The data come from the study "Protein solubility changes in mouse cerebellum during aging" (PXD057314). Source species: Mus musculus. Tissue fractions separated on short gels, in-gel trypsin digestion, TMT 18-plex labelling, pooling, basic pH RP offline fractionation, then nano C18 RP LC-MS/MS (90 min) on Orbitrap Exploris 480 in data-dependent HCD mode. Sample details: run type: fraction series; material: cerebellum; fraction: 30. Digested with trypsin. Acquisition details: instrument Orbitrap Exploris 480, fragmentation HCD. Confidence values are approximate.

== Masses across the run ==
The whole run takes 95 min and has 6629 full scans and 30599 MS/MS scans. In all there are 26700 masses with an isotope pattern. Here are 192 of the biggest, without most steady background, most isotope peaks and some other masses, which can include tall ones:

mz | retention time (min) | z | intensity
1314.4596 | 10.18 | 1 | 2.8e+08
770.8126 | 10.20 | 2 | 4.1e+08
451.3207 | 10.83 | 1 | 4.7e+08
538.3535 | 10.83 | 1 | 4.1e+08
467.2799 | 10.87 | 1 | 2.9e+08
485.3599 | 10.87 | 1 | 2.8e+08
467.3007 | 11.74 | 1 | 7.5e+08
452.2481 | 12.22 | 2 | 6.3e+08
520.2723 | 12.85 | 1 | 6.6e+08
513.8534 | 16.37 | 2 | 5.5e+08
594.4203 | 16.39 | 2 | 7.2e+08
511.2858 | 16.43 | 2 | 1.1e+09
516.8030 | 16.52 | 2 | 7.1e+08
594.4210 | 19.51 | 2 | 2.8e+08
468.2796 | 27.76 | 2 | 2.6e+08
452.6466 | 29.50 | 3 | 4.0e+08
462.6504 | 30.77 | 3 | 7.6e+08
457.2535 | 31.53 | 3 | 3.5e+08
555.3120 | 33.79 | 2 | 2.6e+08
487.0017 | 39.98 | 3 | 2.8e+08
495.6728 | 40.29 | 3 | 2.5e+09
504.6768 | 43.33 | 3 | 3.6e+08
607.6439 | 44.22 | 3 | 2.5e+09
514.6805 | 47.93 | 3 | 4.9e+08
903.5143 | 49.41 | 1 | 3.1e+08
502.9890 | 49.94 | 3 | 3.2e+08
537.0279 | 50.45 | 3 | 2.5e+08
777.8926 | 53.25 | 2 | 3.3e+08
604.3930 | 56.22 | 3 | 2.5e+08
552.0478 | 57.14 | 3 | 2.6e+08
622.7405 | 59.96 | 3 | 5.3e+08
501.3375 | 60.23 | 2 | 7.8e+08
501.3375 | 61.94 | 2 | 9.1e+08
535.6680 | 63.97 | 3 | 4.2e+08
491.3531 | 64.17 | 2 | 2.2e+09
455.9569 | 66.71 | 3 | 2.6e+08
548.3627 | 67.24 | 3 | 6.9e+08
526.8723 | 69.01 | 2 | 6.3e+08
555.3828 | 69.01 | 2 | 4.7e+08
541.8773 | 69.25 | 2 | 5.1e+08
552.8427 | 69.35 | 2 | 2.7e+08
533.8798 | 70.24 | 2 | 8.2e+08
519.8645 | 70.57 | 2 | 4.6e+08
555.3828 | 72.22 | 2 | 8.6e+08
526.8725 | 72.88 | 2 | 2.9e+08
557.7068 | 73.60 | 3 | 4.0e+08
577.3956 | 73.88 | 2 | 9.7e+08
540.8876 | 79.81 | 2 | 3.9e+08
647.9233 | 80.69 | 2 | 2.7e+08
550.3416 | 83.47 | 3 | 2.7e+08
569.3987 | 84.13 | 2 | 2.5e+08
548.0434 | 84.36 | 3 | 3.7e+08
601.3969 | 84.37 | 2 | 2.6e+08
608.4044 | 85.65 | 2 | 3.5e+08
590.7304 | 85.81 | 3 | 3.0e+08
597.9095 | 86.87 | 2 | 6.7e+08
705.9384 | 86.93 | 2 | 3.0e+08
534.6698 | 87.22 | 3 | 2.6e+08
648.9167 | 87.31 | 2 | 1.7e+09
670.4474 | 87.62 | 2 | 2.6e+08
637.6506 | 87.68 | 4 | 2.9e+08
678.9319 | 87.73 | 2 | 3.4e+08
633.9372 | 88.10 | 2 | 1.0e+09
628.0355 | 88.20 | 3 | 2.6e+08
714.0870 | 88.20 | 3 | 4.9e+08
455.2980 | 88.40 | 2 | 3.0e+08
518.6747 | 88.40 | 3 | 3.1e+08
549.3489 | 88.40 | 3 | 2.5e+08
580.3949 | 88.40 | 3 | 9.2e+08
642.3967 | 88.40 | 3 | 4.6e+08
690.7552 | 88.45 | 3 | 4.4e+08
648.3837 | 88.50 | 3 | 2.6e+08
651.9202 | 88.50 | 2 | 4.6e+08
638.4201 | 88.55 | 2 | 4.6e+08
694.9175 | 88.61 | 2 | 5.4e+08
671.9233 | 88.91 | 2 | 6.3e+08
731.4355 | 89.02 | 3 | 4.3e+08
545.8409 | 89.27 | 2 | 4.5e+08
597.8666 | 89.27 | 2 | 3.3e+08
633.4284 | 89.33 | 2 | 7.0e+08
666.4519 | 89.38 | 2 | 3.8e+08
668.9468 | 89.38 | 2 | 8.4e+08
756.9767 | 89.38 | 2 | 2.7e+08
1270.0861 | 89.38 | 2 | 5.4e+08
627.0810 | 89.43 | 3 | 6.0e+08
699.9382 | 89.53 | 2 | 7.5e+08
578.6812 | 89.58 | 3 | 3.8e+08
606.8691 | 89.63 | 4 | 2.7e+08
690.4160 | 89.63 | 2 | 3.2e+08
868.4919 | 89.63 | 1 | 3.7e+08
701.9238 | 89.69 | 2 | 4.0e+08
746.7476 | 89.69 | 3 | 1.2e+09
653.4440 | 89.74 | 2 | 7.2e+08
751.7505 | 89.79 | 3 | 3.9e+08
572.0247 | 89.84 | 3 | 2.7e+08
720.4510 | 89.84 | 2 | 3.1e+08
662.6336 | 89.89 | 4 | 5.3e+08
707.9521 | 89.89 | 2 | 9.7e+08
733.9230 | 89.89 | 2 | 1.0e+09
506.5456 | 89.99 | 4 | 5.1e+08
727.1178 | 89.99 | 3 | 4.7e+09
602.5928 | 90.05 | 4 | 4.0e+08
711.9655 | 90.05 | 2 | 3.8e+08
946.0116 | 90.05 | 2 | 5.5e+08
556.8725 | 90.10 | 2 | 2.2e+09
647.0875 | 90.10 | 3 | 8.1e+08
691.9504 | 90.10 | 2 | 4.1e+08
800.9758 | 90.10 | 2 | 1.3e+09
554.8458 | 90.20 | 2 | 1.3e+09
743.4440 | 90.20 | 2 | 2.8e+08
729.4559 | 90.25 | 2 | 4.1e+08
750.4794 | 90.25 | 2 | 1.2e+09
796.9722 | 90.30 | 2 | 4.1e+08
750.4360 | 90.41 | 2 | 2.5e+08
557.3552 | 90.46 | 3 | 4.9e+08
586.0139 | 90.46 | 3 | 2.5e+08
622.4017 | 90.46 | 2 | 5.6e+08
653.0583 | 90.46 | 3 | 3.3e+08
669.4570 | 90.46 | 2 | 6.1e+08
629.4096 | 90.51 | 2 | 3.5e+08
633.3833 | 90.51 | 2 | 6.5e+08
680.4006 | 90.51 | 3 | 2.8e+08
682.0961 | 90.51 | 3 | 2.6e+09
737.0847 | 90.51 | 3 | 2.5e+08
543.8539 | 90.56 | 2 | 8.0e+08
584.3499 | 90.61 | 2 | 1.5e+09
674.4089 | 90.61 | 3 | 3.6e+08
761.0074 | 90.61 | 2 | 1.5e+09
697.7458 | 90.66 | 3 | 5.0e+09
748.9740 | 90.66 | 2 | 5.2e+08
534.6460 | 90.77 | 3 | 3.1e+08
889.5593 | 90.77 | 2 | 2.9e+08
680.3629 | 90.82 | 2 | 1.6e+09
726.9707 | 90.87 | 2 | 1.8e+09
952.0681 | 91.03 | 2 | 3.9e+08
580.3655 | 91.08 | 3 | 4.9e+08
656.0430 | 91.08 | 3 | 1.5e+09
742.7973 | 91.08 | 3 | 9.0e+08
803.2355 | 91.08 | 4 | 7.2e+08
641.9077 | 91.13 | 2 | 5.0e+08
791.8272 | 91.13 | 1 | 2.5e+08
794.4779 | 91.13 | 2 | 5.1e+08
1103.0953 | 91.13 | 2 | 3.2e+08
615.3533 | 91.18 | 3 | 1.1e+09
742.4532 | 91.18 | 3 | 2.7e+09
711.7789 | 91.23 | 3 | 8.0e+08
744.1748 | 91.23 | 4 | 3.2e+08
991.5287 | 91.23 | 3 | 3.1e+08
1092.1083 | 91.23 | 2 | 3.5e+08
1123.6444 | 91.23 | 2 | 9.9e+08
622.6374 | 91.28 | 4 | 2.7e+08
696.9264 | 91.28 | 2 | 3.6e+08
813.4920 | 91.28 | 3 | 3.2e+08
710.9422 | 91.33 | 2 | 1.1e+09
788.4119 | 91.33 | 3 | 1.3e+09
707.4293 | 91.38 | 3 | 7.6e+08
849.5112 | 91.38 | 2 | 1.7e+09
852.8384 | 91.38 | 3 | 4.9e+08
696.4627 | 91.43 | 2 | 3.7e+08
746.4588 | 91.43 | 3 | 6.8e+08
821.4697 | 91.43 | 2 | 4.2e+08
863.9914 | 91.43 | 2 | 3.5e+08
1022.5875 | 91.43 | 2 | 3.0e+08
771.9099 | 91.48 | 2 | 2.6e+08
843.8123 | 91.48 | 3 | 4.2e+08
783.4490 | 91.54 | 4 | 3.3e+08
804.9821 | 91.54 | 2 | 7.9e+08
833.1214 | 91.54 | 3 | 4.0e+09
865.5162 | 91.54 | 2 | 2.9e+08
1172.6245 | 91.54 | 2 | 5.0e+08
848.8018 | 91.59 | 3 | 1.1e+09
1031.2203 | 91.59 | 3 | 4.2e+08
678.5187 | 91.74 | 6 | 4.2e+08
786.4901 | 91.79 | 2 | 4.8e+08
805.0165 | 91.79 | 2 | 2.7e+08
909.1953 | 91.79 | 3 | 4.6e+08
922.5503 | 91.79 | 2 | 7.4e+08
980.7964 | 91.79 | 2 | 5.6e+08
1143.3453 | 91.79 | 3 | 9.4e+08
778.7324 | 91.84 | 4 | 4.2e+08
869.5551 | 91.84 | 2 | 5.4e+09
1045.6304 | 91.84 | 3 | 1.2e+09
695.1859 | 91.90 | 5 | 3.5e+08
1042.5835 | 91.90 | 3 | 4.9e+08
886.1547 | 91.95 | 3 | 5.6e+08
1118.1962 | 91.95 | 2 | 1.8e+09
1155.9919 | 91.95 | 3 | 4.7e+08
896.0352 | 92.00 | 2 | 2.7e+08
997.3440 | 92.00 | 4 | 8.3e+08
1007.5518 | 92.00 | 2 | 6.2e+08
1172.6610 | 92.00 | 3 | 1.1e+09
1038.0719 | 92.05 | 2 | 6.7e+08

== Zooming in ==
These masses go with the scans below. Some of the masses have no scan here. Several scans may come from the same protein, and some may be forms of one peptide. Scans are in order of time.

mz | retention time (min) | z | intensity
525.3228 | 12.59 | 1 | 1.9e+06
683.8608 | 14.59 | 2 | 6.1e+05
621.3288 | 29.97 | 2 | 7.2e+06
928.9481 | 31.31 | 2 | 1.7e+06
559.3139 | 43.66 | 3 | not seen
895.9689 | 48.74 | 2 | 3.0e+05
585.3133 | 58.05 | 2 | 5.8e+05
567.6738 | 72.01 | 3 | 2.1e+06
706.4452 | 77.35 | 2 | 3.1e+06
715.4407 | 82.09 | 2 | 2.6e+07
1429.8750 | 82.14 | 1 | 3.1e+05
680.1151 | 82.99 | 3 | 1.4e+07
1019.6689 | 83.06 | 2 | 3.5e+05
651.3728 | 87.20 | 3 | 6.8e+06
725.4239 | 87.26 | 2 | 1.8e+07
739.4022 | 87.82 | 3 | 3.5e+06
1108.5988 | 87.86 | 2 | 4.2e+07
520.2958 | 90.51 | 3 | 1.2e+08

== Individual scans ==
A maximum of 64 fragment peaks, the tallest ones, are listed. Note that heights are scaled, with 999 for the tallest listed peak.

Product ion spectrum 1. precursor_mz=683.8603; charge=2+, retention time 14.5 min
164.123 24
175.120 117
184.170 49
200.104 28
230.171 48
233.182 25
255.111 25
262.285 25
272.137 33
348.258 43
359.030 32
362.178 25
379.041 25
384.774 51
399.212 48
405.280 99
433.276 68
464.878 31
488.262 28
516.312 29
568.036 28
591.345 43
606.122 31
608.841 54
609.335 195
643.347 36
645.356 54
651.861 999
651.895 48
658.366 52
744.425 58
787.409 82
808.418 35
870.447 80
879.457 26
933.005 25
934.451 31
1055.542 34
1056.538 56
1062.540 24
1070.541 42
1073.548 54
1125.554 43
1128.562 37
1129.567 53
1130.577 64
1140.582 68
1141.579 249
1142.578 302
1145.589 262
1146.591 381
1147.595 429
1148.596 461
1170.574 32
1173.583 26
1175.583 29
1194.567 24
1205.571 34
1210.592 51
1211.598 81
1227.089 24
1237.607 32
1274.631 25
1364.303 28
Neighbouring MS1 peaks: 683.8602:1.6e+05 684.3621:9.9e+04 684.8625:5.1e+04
First choice: (tmtpro)-QM(ox)EVAQANR - 90%
Source protein: Dynactin subunit 1 (Dctn1, O08788)
Peak labels:
175.120	y1
488.262	y4
658.366	y6
787.409	y7
934.451	y8
433.276	b1
808.418	b4
879.457	b5
272.137	y2-NH3
870.447	y8-CH4SO
516.312	b2-CH4SO
645.356	b3-CH4SO
744.425	b4-CH4SO
1175.583	b8-NH3
405.280	a1
651.861	precursor-CH4SO^2

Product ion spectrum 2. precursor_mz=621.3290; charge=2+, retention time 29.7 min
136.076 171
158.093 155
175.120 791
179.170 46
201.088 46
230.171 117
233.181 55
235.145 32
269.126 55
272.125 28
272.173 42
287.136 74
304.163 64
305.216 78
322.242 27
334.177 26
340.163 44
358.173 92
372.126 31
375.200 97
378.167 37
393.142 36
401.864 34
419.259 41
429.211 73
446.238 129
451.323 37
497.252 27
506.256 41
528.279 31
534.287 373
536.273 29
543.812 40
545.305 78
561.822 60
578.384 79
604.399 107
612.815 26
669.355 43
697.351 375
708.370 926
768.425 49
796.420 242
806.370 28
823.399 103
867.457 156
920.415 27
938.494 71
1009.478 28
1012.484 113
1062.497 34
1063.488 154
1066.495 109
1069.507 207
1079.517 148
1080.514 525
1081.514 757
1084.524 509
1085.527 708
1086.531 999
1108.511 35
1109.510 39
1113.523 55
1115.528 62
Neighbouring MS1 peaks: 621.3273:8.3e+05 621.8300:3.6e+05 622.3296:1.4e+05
First choice: (tmtpro)-NDYVAAER - 99%
Source protein: Gamma-soluble NSF attachment protein (Napg, Q9CWZ7)
Peak labels:
175.120	y1
304.163	y2
375.200	y3
446.238	y4
545.305	y5
708.370	y6
823.399	y7
419.259	b1
534.287	b2
697.351	b3
796.420	b4
867.457	b5
938.494	b6
158.093	y1-NH3
287.136	y2-NH3
358.173	y3-NH3
429.211	y4-NH3
528.279	y5-NH3
806.370	y7-NH3
669.355	a3
768.425	a4
612.815	precursor-NH3^2
201.088	int AE
272.125	int AAE
334.177	int YVA
378.167	int DYV
136.076	imm. Y
305.216	whole tag

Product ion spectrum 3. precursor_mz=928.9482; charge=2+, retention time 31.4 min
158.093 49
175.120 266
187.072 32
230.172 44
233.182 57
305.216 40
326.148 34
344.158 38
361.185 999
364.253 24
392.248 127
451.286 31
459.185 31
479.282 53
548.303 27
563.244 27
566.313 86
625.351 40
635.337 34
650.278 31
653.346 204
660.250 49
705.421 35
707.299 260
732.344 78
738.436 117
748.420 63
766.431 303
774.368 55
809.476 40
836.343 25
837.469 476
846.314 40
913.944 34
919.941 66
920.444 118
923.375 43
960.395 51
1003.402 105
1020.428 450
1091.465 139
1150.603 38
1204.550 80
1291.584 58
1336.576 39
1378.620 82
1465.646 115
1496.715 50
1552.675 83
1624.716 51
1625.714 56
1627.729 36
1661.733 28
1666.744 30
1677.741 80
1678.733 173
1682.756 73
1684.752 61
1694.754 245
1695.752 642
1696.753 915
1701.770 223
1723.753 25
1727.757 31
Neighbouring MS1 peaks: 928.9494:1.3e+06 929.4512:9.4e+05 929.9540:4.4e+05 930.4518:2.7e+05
First choice: (tmtpro)-SSSSLAPSEGSSDGER - 99%
Source protein: Protein unc-13 homolog C (Unc13c, Q8K0T7)
Peak labels:
175.120	y1
361.185	y3
563.244	y5
650.278	y6
707.299	y7
836.343	y8
923.375	y9
1020.428	y10
1091.465	y11
1204.550	y12
1291.584	y13
1378.620	y14
1465.646	y15
392.248	b1
479.282	b2
566.313	b3
653.346	b4
766.431	b5
837.469	b6
1150.603	b9
1496.715	b13
158.093	y1-NH3
344.158	y3-NH3
459.185	y4-NH3
1003.402	y10-NH3
548.303	b3-H2O
635.337	b4-H2O
748.420	b5-H2O
364.253	a1
451.286	a2
625.351	a4
738.436	a5
809.476	a6
919.941	precursor-H2O^2
187.072	int EG
305.216	whole tag
920.444	precursor-H2O^2+i

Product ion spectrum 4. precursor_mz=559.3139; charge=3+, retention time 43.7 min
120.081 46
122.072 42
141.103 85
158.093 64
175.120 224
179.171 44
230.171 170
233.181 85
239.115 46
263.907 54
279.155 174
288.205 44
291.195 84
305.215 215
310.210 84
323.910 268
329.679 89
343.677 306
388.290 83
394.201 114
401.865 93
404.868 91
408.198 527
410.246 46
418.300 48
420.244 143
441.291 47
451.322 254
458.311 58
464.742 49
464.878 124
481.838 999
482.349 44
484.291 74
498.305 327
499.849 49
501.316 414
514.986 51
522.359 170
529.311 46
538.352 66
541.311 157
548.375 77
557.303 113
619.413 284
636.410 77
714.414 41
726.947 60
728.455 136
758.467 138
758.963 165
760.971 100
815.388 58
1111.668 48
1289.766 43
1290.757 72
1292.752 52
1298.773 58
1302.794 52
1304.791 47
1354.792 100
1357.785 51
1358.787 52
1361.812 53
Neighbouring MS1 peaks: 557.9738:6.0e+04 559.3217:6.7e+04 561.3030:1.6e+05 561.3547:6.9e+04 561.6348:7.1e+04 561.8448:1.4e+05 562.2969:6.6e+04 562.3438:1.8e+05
First choice: (tmtpro)-DHEELEPAK(tmtpro) - 99%
Source protein: E3 ubiquitin-protein ligase CHFR (Chfr, Q810L3)
Peak labels:
451.322	y1
522.359	y2
619.413	y3
310.210	y3^2
420.244	b1
557.303	b2
279.155	b2^2
343.677	b3^2
815.388	b4
408.198	b4^2
464.742	b5^2
529.311	a2
305.215	whole tag

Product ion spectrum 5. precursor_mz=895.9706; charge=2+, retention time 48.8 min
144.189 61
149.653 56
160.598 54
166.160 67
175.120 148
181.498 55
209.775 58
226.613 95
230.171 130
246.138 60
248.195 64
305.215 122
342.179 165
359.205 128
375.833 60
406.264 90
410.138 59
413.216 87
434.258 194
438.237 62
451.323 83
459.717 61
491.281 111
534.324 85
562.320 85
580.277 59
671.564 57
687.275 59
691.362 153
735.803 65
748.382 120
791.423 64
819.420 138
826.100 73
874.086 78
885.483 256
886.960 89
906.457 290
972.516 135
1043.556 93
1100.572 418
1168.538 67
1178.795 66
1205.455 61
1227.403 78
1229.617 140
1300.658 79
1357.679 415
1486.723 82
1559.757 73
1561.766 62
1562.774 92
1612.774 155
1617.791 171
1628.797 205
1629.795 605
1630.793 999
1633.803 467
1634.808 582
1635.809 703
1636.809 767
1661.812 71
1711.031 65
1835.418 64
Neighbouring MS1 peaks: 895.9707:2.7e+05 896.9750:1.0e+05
First choice: (tmtpro)-EGAEGASPSLSAAPSR - 99%
Source protein: ATPase family gene 2 protein homolog A (Afg2a, Q3UMC0)
Peak labels:
175.120	y1
359.205	y3
885.483	y9
972.516	y10
1043.556	y11
1100.572	y12
1229.617	y13
1300.658	y14
1357.679	y15
434.258	b1
491.281	b2
562.320	b3
691.362	b4
748.382	b5
819.420	b6
906.457	b7
342.179	y3-NH3
413.216	y4-NH3
406.264	a1
534.324	a3
791.423	a6
886.960	precursor-H2O^2
305.215	whole tag

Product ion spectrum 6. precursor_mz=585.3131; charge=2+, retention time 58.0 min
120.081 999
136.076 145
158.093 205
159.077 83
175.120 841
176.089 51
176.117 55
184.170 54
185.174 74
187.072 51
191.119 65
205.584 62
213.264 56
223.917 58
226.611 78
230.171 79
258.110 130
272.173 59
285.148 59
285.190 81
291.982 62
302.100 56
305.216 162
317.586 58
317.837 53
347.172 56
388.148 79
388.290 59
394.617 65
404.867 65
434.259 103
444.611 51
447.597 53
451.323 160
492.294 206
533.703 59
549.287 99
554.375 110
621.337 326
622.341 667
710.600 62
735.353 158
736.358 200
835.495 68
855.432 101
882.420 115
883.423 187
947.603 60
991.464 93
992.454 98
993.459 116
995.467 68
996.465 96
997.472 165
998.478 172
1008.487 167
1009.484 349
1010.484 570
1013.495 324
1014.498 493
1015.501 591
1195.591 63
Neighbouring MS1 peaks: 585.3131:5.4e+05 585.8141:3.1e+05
First choice: (tmtpro)-EDEGFLR - 98%
Source protein: Potassium voltage-gated channel subfamily A member 3 (Kcna3, P16390)
Peak labels:
175.120	y1
492.294	y4
621.337	y5
434.259	b1
549.287	b2
735.353	b4
882.420	b5
158.093	y1-NH3
302.100	int DEG
120.081	imm. F
305.216	whole tag

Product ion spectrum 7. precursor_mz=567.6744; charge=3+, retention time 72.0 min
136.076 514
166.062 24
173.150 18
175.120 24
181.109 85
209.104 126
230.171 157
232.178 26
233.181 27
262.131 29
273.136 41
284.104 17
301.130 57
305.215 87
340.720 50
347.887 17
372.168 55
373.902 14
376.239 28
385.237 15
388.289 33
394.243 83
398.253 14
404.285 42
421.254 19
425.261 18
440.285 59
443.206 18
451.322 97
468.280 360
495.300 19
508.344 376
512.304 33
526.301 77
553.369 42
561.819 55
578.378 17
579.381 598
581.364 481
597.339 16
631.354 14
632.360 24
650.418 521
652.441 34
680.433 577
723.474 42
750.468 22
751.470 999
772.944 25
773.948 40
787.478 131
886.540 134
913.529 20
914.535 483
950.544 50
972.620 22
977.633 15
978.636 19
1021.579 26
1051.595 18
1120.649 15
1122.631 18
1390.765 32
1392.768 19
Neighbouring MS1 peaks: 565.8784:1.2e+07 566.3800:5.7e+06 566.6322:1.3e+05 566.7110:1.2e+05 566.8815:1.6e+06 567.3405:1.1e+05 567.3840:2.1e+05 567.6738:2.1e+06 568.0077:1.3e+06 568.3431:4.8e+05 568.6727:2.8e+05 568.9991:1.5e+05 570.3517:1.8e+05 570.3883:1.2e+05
First choice: (tmtpro)-YIVAYHAAGK(tmtpro) - 99%
Source protein: Pseudouridylate synthase 7 homolog (Pus7, Q91VU7)
Peak labels:
451.322	y1
508.344	y2
579.381	y3
650.418	y4
787.478	y5
394.243	y5^2
950.544	y6
1021.579	y7
1120.649	y8
468.280	b1
581.364	b2
680.433	b3
751.470	b4
914.535	b5
1051.595	b6
526.301	b6^2
1122.631	b7
561.819	b7^2
597.339	b8^2
440.285	a1
553.369	a2
652.441	a3
723.474	a4
886.540	a5
181.109	int HA-CO
209.104	int HA
273.136	int YH-CO
301.130	int YH
372.168	int AYH
443.206	int AYHA
136.076	imm. Y
305.215	whole tag

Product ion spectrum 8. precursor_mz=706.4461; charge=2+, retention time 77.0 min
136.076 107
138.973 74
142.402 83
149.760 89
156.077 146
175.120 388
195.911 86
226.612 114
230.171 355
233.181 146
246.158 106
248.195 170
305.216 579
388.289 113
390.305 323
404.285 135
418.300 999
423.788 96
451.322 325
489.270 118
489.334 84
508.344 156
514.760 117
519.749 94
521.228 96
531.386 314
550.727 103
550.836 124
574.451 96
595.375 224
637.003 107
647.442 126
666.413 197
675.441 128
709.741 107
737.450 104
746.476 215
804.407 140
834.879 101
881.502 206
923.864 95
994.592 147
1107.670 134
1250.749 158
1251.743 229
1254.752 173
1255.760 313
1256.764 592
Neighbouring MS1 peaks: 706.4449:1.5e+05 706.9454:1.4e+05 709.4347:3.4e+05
First choice: (tmtpro)-LLGSAASGK(tmtpro) - 99%
Source protein: DNA/RNA-binding protein KIN17 (Kin, Q8K339)
Peak labels:
451.322	y1
508.344	y2
595.375	y3
666.413	y4
737.450	y5
881.502	y7
994.592	y8
418.300	b1
531.386	b2
675.441	b4
746.476	b5
390.305	a1
647.442	a4
305.216	whole tag

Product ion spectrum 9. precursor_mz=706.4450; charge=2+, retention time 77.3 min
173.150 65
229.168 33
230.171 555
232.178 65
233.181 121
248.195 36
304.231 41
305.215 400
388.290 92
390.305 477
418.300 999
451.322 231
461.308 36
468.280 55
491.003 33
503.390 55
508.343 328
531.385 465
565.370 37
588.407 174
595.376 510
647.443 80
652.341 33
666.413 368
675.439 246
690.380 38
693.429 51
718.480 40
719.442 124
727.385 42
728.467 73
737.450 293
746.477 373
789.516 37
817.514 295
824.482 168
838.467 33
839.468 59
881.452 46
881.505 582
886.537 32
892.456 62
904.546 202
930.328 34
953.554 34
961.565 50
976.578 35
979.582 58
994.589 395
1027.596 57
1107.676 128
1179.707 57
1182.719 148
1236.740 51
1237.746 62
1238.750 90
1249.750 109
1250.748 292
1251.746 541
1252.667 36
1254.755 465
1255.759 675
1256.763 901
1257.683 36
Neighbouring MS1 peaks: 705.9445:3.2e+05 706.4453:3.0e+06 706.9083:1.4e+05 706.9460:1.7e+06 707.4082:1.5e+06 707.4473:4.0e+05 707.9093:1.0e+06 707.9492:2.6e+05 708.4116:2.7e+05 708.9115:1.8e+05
The same precursor as scan 8 and at about the same time. Recurring here: scan 8's b5, y1, y2, y3, y4, y5, y7 and y8.
First choice: (tmtpro)-LLGSAASGK(tmtpro) - 99%
Source protein: DNA/RNA-binding protein KIN17 (Kin, Q8K339)
Peak labels:
451.322	y1
508.343	y2
595.376	y3
666.413	y4
737.450	y5
824.482	y6
881.505	y7
994.589	y8
418.300	b1
531.385	b2
588.407	b3
675.439	b4
746.477	b5
817.514	b6
904.546	b7
961.565	b8
719.442	y5-H2O
976.578	y8-H2O
728.467	b5-H2O
886.537	b7-H2O
390.305	a1
503.390	a2
647.443	a4
718.480	a5
789.516	a6
305.215	whole tag

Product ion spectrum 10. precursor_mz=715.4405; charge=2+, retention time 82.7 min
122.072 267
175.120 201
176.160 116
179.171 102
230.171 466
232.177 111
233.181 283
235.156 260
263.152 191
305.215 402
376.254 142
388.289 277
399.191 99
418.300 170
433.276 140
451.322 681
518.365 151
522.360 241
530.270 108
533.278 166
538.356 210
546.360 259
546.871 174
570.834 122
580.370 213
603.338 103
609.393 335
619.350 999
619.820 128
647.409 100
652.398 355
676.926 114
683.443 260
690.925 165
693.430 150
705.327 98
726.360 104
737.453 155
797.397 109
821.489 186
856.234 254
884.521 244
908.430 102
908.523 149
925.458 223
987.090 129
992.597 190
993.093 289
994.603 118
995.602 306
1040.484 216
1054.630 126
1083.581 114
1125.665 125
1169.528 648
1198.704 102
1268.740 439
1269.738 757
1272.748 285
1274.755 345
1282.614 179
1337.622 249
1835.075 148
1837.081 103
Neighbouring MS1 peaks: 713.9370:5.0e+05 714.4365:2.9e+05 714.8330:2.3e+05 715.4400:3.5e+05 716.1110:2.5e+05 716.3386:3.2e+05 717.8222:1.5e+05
First choice: (tmtpro)-AGIFQSAK(tmtpro) - 99%
Source protein: Cytochrome c oxidase subunit 6C (Cox6c, Q9CPQ1)
Peak labels:
451.322	y1
522.360	y2
609.393	y3
737.453	y4
884.521	y5
1054.630	y7
376.254	b1
433.276	b2
546.360	b3
693.430	b4
821.489	b5
908.523	b6
518.365	a3
305.215	whole tag

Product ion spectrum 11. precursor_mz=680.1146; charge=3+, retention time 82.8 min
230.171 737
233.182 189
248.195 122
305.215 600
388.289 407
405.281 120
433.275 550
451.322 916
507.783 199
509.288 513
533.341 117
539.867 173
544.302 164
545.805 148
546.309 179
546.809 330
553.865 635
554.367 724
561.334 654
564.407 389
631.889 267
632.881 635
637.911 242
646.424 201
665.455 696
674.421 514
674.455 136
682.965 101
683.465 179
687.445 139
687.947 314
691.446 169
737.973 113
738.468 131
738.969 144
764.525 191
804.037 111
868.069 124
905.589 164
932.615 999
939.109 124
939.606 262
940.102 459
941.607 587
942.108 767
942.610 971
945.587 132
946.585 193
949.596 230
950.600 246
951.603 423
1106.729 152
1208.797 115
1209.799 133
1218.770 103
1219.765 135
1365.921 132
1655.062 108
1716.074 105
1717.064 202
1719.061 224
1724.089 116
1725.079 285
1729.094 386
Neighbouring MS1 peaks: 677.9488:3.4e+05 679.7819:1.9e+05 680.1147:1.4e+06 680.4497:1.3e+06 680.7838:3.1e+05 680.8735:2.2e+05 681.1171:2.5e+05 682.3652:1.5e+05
First choice: (tmtpro)-QQIK(tmtpro)PAVTIK(tmtpro) - 99%
Source protein: COMM domain-containing protein 2 (Commd2, Q8BXC6)
Peak labels:
451.322	y1
564.407	y2
665.455	y3
764.525	y4
932.615	y6
682.965	y7^2
433.275	b1
561.334	b2
674.421	b3
1106.729	b4
553.865	b4^2
637.911	b6^2
687.445	b7^2
737.973	b8^2
674.455	y7-NH3^2
544.302	b2-NH3
405.281	a1
533.341	a2
646.424	a3
305.215	whole tag
554.367	b4^2+i
738.468	b8^2+i
738.969	b8^2+2i

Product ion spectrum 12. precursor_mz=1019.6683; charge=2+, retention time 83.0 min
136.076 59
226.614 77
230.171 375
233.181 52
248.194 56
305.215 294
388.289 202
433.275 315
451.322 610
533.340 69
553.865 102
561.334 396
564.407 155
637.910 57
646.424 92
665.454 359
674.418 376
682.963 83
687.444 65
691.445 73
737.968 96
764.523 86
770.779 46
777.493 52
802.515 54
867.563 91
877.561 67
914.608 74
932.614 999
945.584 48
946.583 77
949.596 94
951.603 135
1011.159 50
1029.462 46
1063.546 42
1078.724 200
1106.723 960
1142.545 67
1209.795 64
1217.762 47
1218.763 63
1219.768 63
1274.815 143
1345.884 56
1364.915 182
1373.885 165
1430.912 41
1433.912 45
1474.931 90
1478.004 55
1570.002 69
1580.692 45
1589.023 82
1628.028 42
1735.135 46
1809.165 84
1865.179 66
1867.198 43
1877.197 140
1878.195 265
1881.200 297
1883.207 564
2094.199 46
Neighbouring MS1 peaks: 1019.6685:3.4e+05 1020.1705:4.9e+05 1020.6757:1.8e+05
Same neutral mass as scan 11, in a different charge state and at about the same time. The peaks in common include that scan's b7^2, b8^2, y1, y2, y3, y4, y6 and y7^2.
First choice: (tmtpro)-QQIK(tmtpro)PAVTIK(tmtpro) - 99%
Source protein: COMM domain-containing protein 2 (Commd2, Q8BXC6)
Peak labels:
451.322	y1
564.407	y2
665.454	y3
764.523	y4
932.614	y6
1364.915	y7
682.963	y7^2
1478.004	y8
433.275	b1
561.334	b2
674.418	b3
1106.723	b4
1274.815	b6
637.910	b6^2
1373.885	b7
687.444	b7^2
1474.931	b8
737.968	b8^2
914.608	y6-H2O
1589.023	y9-NH3
1570.002	b9-H2O
533.340	a2
646.424	a3
1078.724	a4
1345.884	a7
1011.159	precursor-NH3^2
305.215	whole tag

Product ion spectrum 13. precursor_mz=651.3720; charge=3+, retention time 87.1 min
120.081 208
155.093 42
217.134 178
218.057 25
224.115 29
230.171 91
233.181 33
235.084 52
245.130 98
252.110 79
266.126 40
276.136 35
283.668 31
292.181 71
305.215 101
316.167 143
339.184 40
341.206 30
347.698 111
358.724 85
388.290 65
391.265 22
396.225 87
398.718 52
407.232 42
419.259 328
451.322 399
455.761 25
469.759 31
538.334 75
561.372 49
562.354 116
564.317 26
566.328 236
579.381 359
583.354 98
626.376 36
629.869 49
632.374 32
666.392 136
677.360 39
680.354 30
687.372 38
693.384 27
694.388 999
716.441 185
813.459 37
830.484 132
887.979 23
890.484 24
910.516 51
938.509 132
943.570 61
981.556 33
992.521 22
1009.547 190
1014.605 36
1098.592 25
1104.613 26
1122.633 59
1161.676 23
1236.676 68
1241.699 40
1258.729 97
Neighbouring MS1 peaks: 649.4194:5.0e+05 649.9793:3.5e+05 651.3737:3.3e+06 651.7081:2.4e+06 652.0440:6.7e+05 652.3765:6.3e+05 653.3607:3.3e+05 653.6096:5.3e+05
First choice: (tmtpro)-NFQPFALNHQK(tmtpro) - 99%
Source protein: E3 ubiquitin-protein ligase RMND5A (Rmnd5a, Q80YQ8)
Peak labels:
451.322	y1
579.381	y2
716.441	y3
358.724	y3^2
830.484	y4
943.570	y5
1014.605	y6
1161.676	y7
1258.729	y8
629.869	y8^2
419.259	b1
566.328	b2
694.388	b3
938.509	b5
1009.547	b6
1122.633	b7
1236.676	b8
687.372	b9^2
561.372	y2-H2O
562.354	y2-NH3
813.459	y4-NH3
407.232	y4-NH3^2
1241.699	y8-NH3
677.360	b3-NH3
992.521	b6-NH3
1104.613	b7-H2O
391.265	a1
538.334	a2
666.392	a3
910.516	a5
981.556	a6
217.134	int PF-CO
224.115	int NH-CO
245.130	int PF
252.110	int NH
266.126	int HQ
276.136	int FQ
316.167	int PFA
680.354	int PFALNH
120.081	imm. F
305.215	whole tag

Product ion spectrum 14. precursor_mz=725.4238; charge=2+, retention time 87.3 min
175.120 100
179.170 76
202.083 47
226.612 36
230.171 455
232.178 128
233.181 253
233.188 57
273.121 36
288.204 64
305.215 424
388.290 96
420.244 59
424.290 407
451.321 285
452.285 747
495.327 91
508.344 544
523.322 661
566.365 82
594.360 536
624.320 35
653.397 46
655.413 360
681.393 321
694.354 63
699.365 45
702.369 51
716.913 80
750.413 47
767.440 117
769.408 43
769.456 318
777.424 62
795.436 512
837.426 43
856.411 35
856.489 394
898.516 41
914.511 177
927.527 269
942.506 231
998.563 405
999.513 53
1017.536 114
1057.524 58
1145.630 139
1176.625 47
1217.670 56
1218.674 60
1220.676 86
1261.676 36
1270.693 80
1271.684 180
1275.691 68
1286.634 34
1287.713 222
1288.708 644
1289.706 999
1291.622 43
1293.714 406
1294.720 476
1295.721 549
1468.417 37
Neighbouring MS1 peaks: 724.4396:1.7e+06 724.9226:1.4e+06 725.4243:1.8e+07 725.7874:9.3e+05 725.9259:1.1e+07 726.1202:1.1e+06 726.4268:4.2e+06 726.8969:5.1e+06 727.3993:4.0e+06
First choice: (tmtpro)-FAASNFGK(tmtpro) - 99%
Source protein: Protein unc-13 homolog A (Unc13a, Q4KUS2) (or a close relative)
Peak labels:
451.321	y1
508.344	y2
655.413	y3
769.456	y4
856.489	y5
927.527	y6
998.563	y7
452.285	b1
523.322	b2
594.360	b3
681.393	b4
795.436	b5
942.506	b6
777.424	b5-H2O
424.290	a1
495.327	a2
566.365	a3
653.397	a4
767.440	a5
914.511	a6
716.913	precursor-NH3^2
202.083	int SN
273.121	int ASN
305.215	whole tag

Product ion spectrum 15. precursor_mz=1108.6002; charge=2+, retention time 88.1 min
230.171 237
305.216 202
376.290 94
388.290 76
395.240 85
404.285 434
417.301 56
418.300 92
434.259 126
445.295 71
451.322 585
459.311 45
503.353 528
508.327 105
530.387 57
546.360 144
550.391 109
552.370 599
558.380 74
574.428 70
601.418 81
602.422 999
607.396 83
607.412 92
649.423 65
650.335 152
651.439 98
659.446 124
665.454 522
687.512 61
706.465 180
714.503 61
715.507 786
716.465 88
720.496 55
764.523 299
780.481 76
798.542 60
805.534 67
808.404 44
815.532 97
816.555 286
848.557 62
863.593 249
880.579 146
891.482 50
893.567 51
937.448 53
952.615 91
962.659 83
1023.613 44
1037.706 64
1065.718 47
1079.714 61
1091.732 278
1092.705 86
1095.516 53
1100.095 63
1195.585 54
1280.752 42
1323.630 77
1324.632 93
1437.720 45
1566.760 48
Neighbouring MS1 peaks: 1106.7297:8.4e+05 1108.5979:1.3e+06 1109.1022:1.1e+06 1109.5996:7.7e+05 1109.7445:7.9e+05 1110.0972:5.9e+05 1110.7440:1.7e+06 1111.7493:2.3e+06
First choice: (tmtpro)-ETDGTEGTVEIETVK(tmtpro) - 90%
Source protein: Protein phosphatase 1E (Ppm1e, Q80TL0)
Peak labels:
451.322	y1
550.391	y2
651.439	y3
780.481	y4
893.567	y5
434.259	b1
650.335	b3
808.404	b5
937.448	b6
1095.516	b8
1323.630	b10
305.216	whole tag
1324.632	b10+i

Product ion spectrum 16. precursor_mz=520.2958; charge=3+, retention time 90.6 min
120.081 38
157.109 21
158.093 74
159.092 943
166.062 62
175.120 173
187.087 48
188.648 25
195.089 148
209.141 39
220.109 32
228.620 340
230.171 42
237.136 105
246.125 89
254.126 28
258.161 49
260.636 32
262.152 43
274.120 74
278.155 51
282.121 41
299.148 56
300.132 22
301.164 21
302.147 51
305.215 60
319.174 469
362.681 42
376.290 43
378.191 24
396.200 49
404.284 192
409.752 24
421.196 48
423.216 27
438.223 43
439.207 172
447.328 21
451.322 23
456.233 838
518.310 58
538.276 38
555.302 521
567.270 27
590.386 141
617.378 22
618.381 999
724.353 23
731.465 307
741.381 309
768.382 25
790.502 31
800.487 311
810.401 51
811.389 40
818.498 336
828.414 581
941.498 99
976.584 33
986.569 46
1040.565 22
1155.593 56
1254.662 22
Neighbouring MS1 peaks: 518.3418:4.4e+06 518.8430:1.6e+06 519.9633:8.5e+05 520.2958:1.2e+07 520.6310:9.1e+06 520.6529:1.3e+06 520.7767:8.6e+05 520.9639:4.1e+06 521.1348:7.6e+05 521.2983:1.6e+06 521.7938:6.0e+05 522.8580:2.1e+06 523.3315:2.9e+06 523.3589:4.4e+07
First choice: (tmtpro)-VDVLSWVHGSR - 99%
Source protein: Glutathione hydrolase 7 (Ggt7, Q99JP7)
Peak labels:
175.120	y1
262.152	y2
319.174	y3
456.233	y4
228.620	y4^2
555.302	y5
278.155	y5^2
741.381	y6
828.414	y7
941.498	y8
1040.565	y9
1155.593	y10
404.284	b1
618.381	b3
731.465	b4
818.498	b5
157.109	y1-H2O
158.093	y1-NH3
301.164	y3-H2O
302.147	y3-NH3
438.223	y4-H2O
439.207	y4-NH3
220.109	y4-NH3^2
538.276	y5-NH3
724.353	y6-NH3
362.681	y6-NH3^2
810.401	y7-H2O
811.389	y7-NH3
800.487	b5-H2O
986.569	b6-H2O
376.290	a1
590.386	a3
790.502	a5
195.089	int HG
209.141	int VH-CO
237.136	int VH
246.125	int SW-CO
274.120	int SW
282.121	int HGS
423.216	int WVH
159.092	imm. W
305.215	whole tag

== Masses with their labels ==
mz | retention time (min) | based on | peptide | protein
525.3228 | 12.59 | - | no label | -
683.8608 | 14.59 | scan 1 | (tmtpro)-QM(ox)EVAQANR | Dctn1
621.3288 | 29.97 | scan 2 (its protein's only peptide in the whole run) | (tmtpro)-NDYVAAER | Napg (rests on one peptide)
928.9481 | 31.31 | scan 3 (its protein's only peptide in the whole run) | (tmtpro)-SSSSLAPSEGSSDGER | Unc13c (rests on one peptide)
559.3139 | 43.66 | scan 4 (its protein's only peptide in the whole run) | (tmtpro)-DHEELEPAK(tmtpro) | Chfr (rests on one peptide)
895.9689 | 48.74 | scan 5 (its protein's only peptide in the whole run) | (tmtpro)-EGAEGASPSLSAAPSR | Afg2a (rests on one peptide)
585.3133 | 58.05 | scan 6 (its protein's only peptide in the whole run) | (tmtpro)-EDEGFLR | Kcna3 (rests on one peptide)
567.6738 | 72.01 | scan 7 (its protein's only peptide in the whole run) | (tmtpro)-YIVAYHAAGK(tmtpro) | Pus7 (rests on one peptide)
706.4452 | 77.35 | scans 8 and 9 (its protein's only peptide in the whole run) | (tmtpro)-LLGSAASGK(tmtpro) | Kin (rests on one peptide)
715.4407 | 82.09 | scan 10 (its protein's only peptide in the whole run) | (tmtpro)-AGIFQSAK(tmtpro) | Cox6c (rests on one peptide)
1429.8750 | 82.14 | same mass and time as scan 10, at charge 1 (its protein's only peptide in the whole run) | (tmtpro)-AGIFQSAK(tmtpro) | Cox6c (rests on one peptide)
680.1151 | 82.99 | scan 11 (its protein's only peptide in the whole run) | (tmtpro)-QQIK(tmtpro)PAVTIK(tmtpro) | Commd2 (rests on one peptide)
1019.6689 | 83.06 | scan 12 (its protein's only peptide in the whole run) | (tmtpro)-QQIK(tmtpro)PAVTIK(tmtpro) | Commd2 (rests on one peptide)
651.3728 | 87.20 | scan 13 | (tmtpro)-NFQPFALNHQK(tmtpro) | Rmnd5a
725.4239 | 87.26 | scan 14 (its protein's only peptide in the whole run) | (tmtpro)-FAASNFGK(tmtpro) | Unc13a (or a close relative) (rests on one peptide)
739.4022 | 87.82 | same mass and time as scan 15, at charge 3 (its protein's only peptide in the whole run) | (tmtpro)-ETDGTEGTVEIETVK(tmtpro) | Ppm1e (rests on one peptide)
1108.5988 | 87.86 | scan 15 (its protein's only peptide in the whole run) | (tmtpro)-ETDGTEGTVEIETVK(tmtpro) | Ppm1e (rests on one peptide)
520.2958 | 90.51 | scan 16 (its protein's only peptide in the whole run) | (tmtpro)-VDVLSWVHGSR | Ggt7 (rests on one peptide)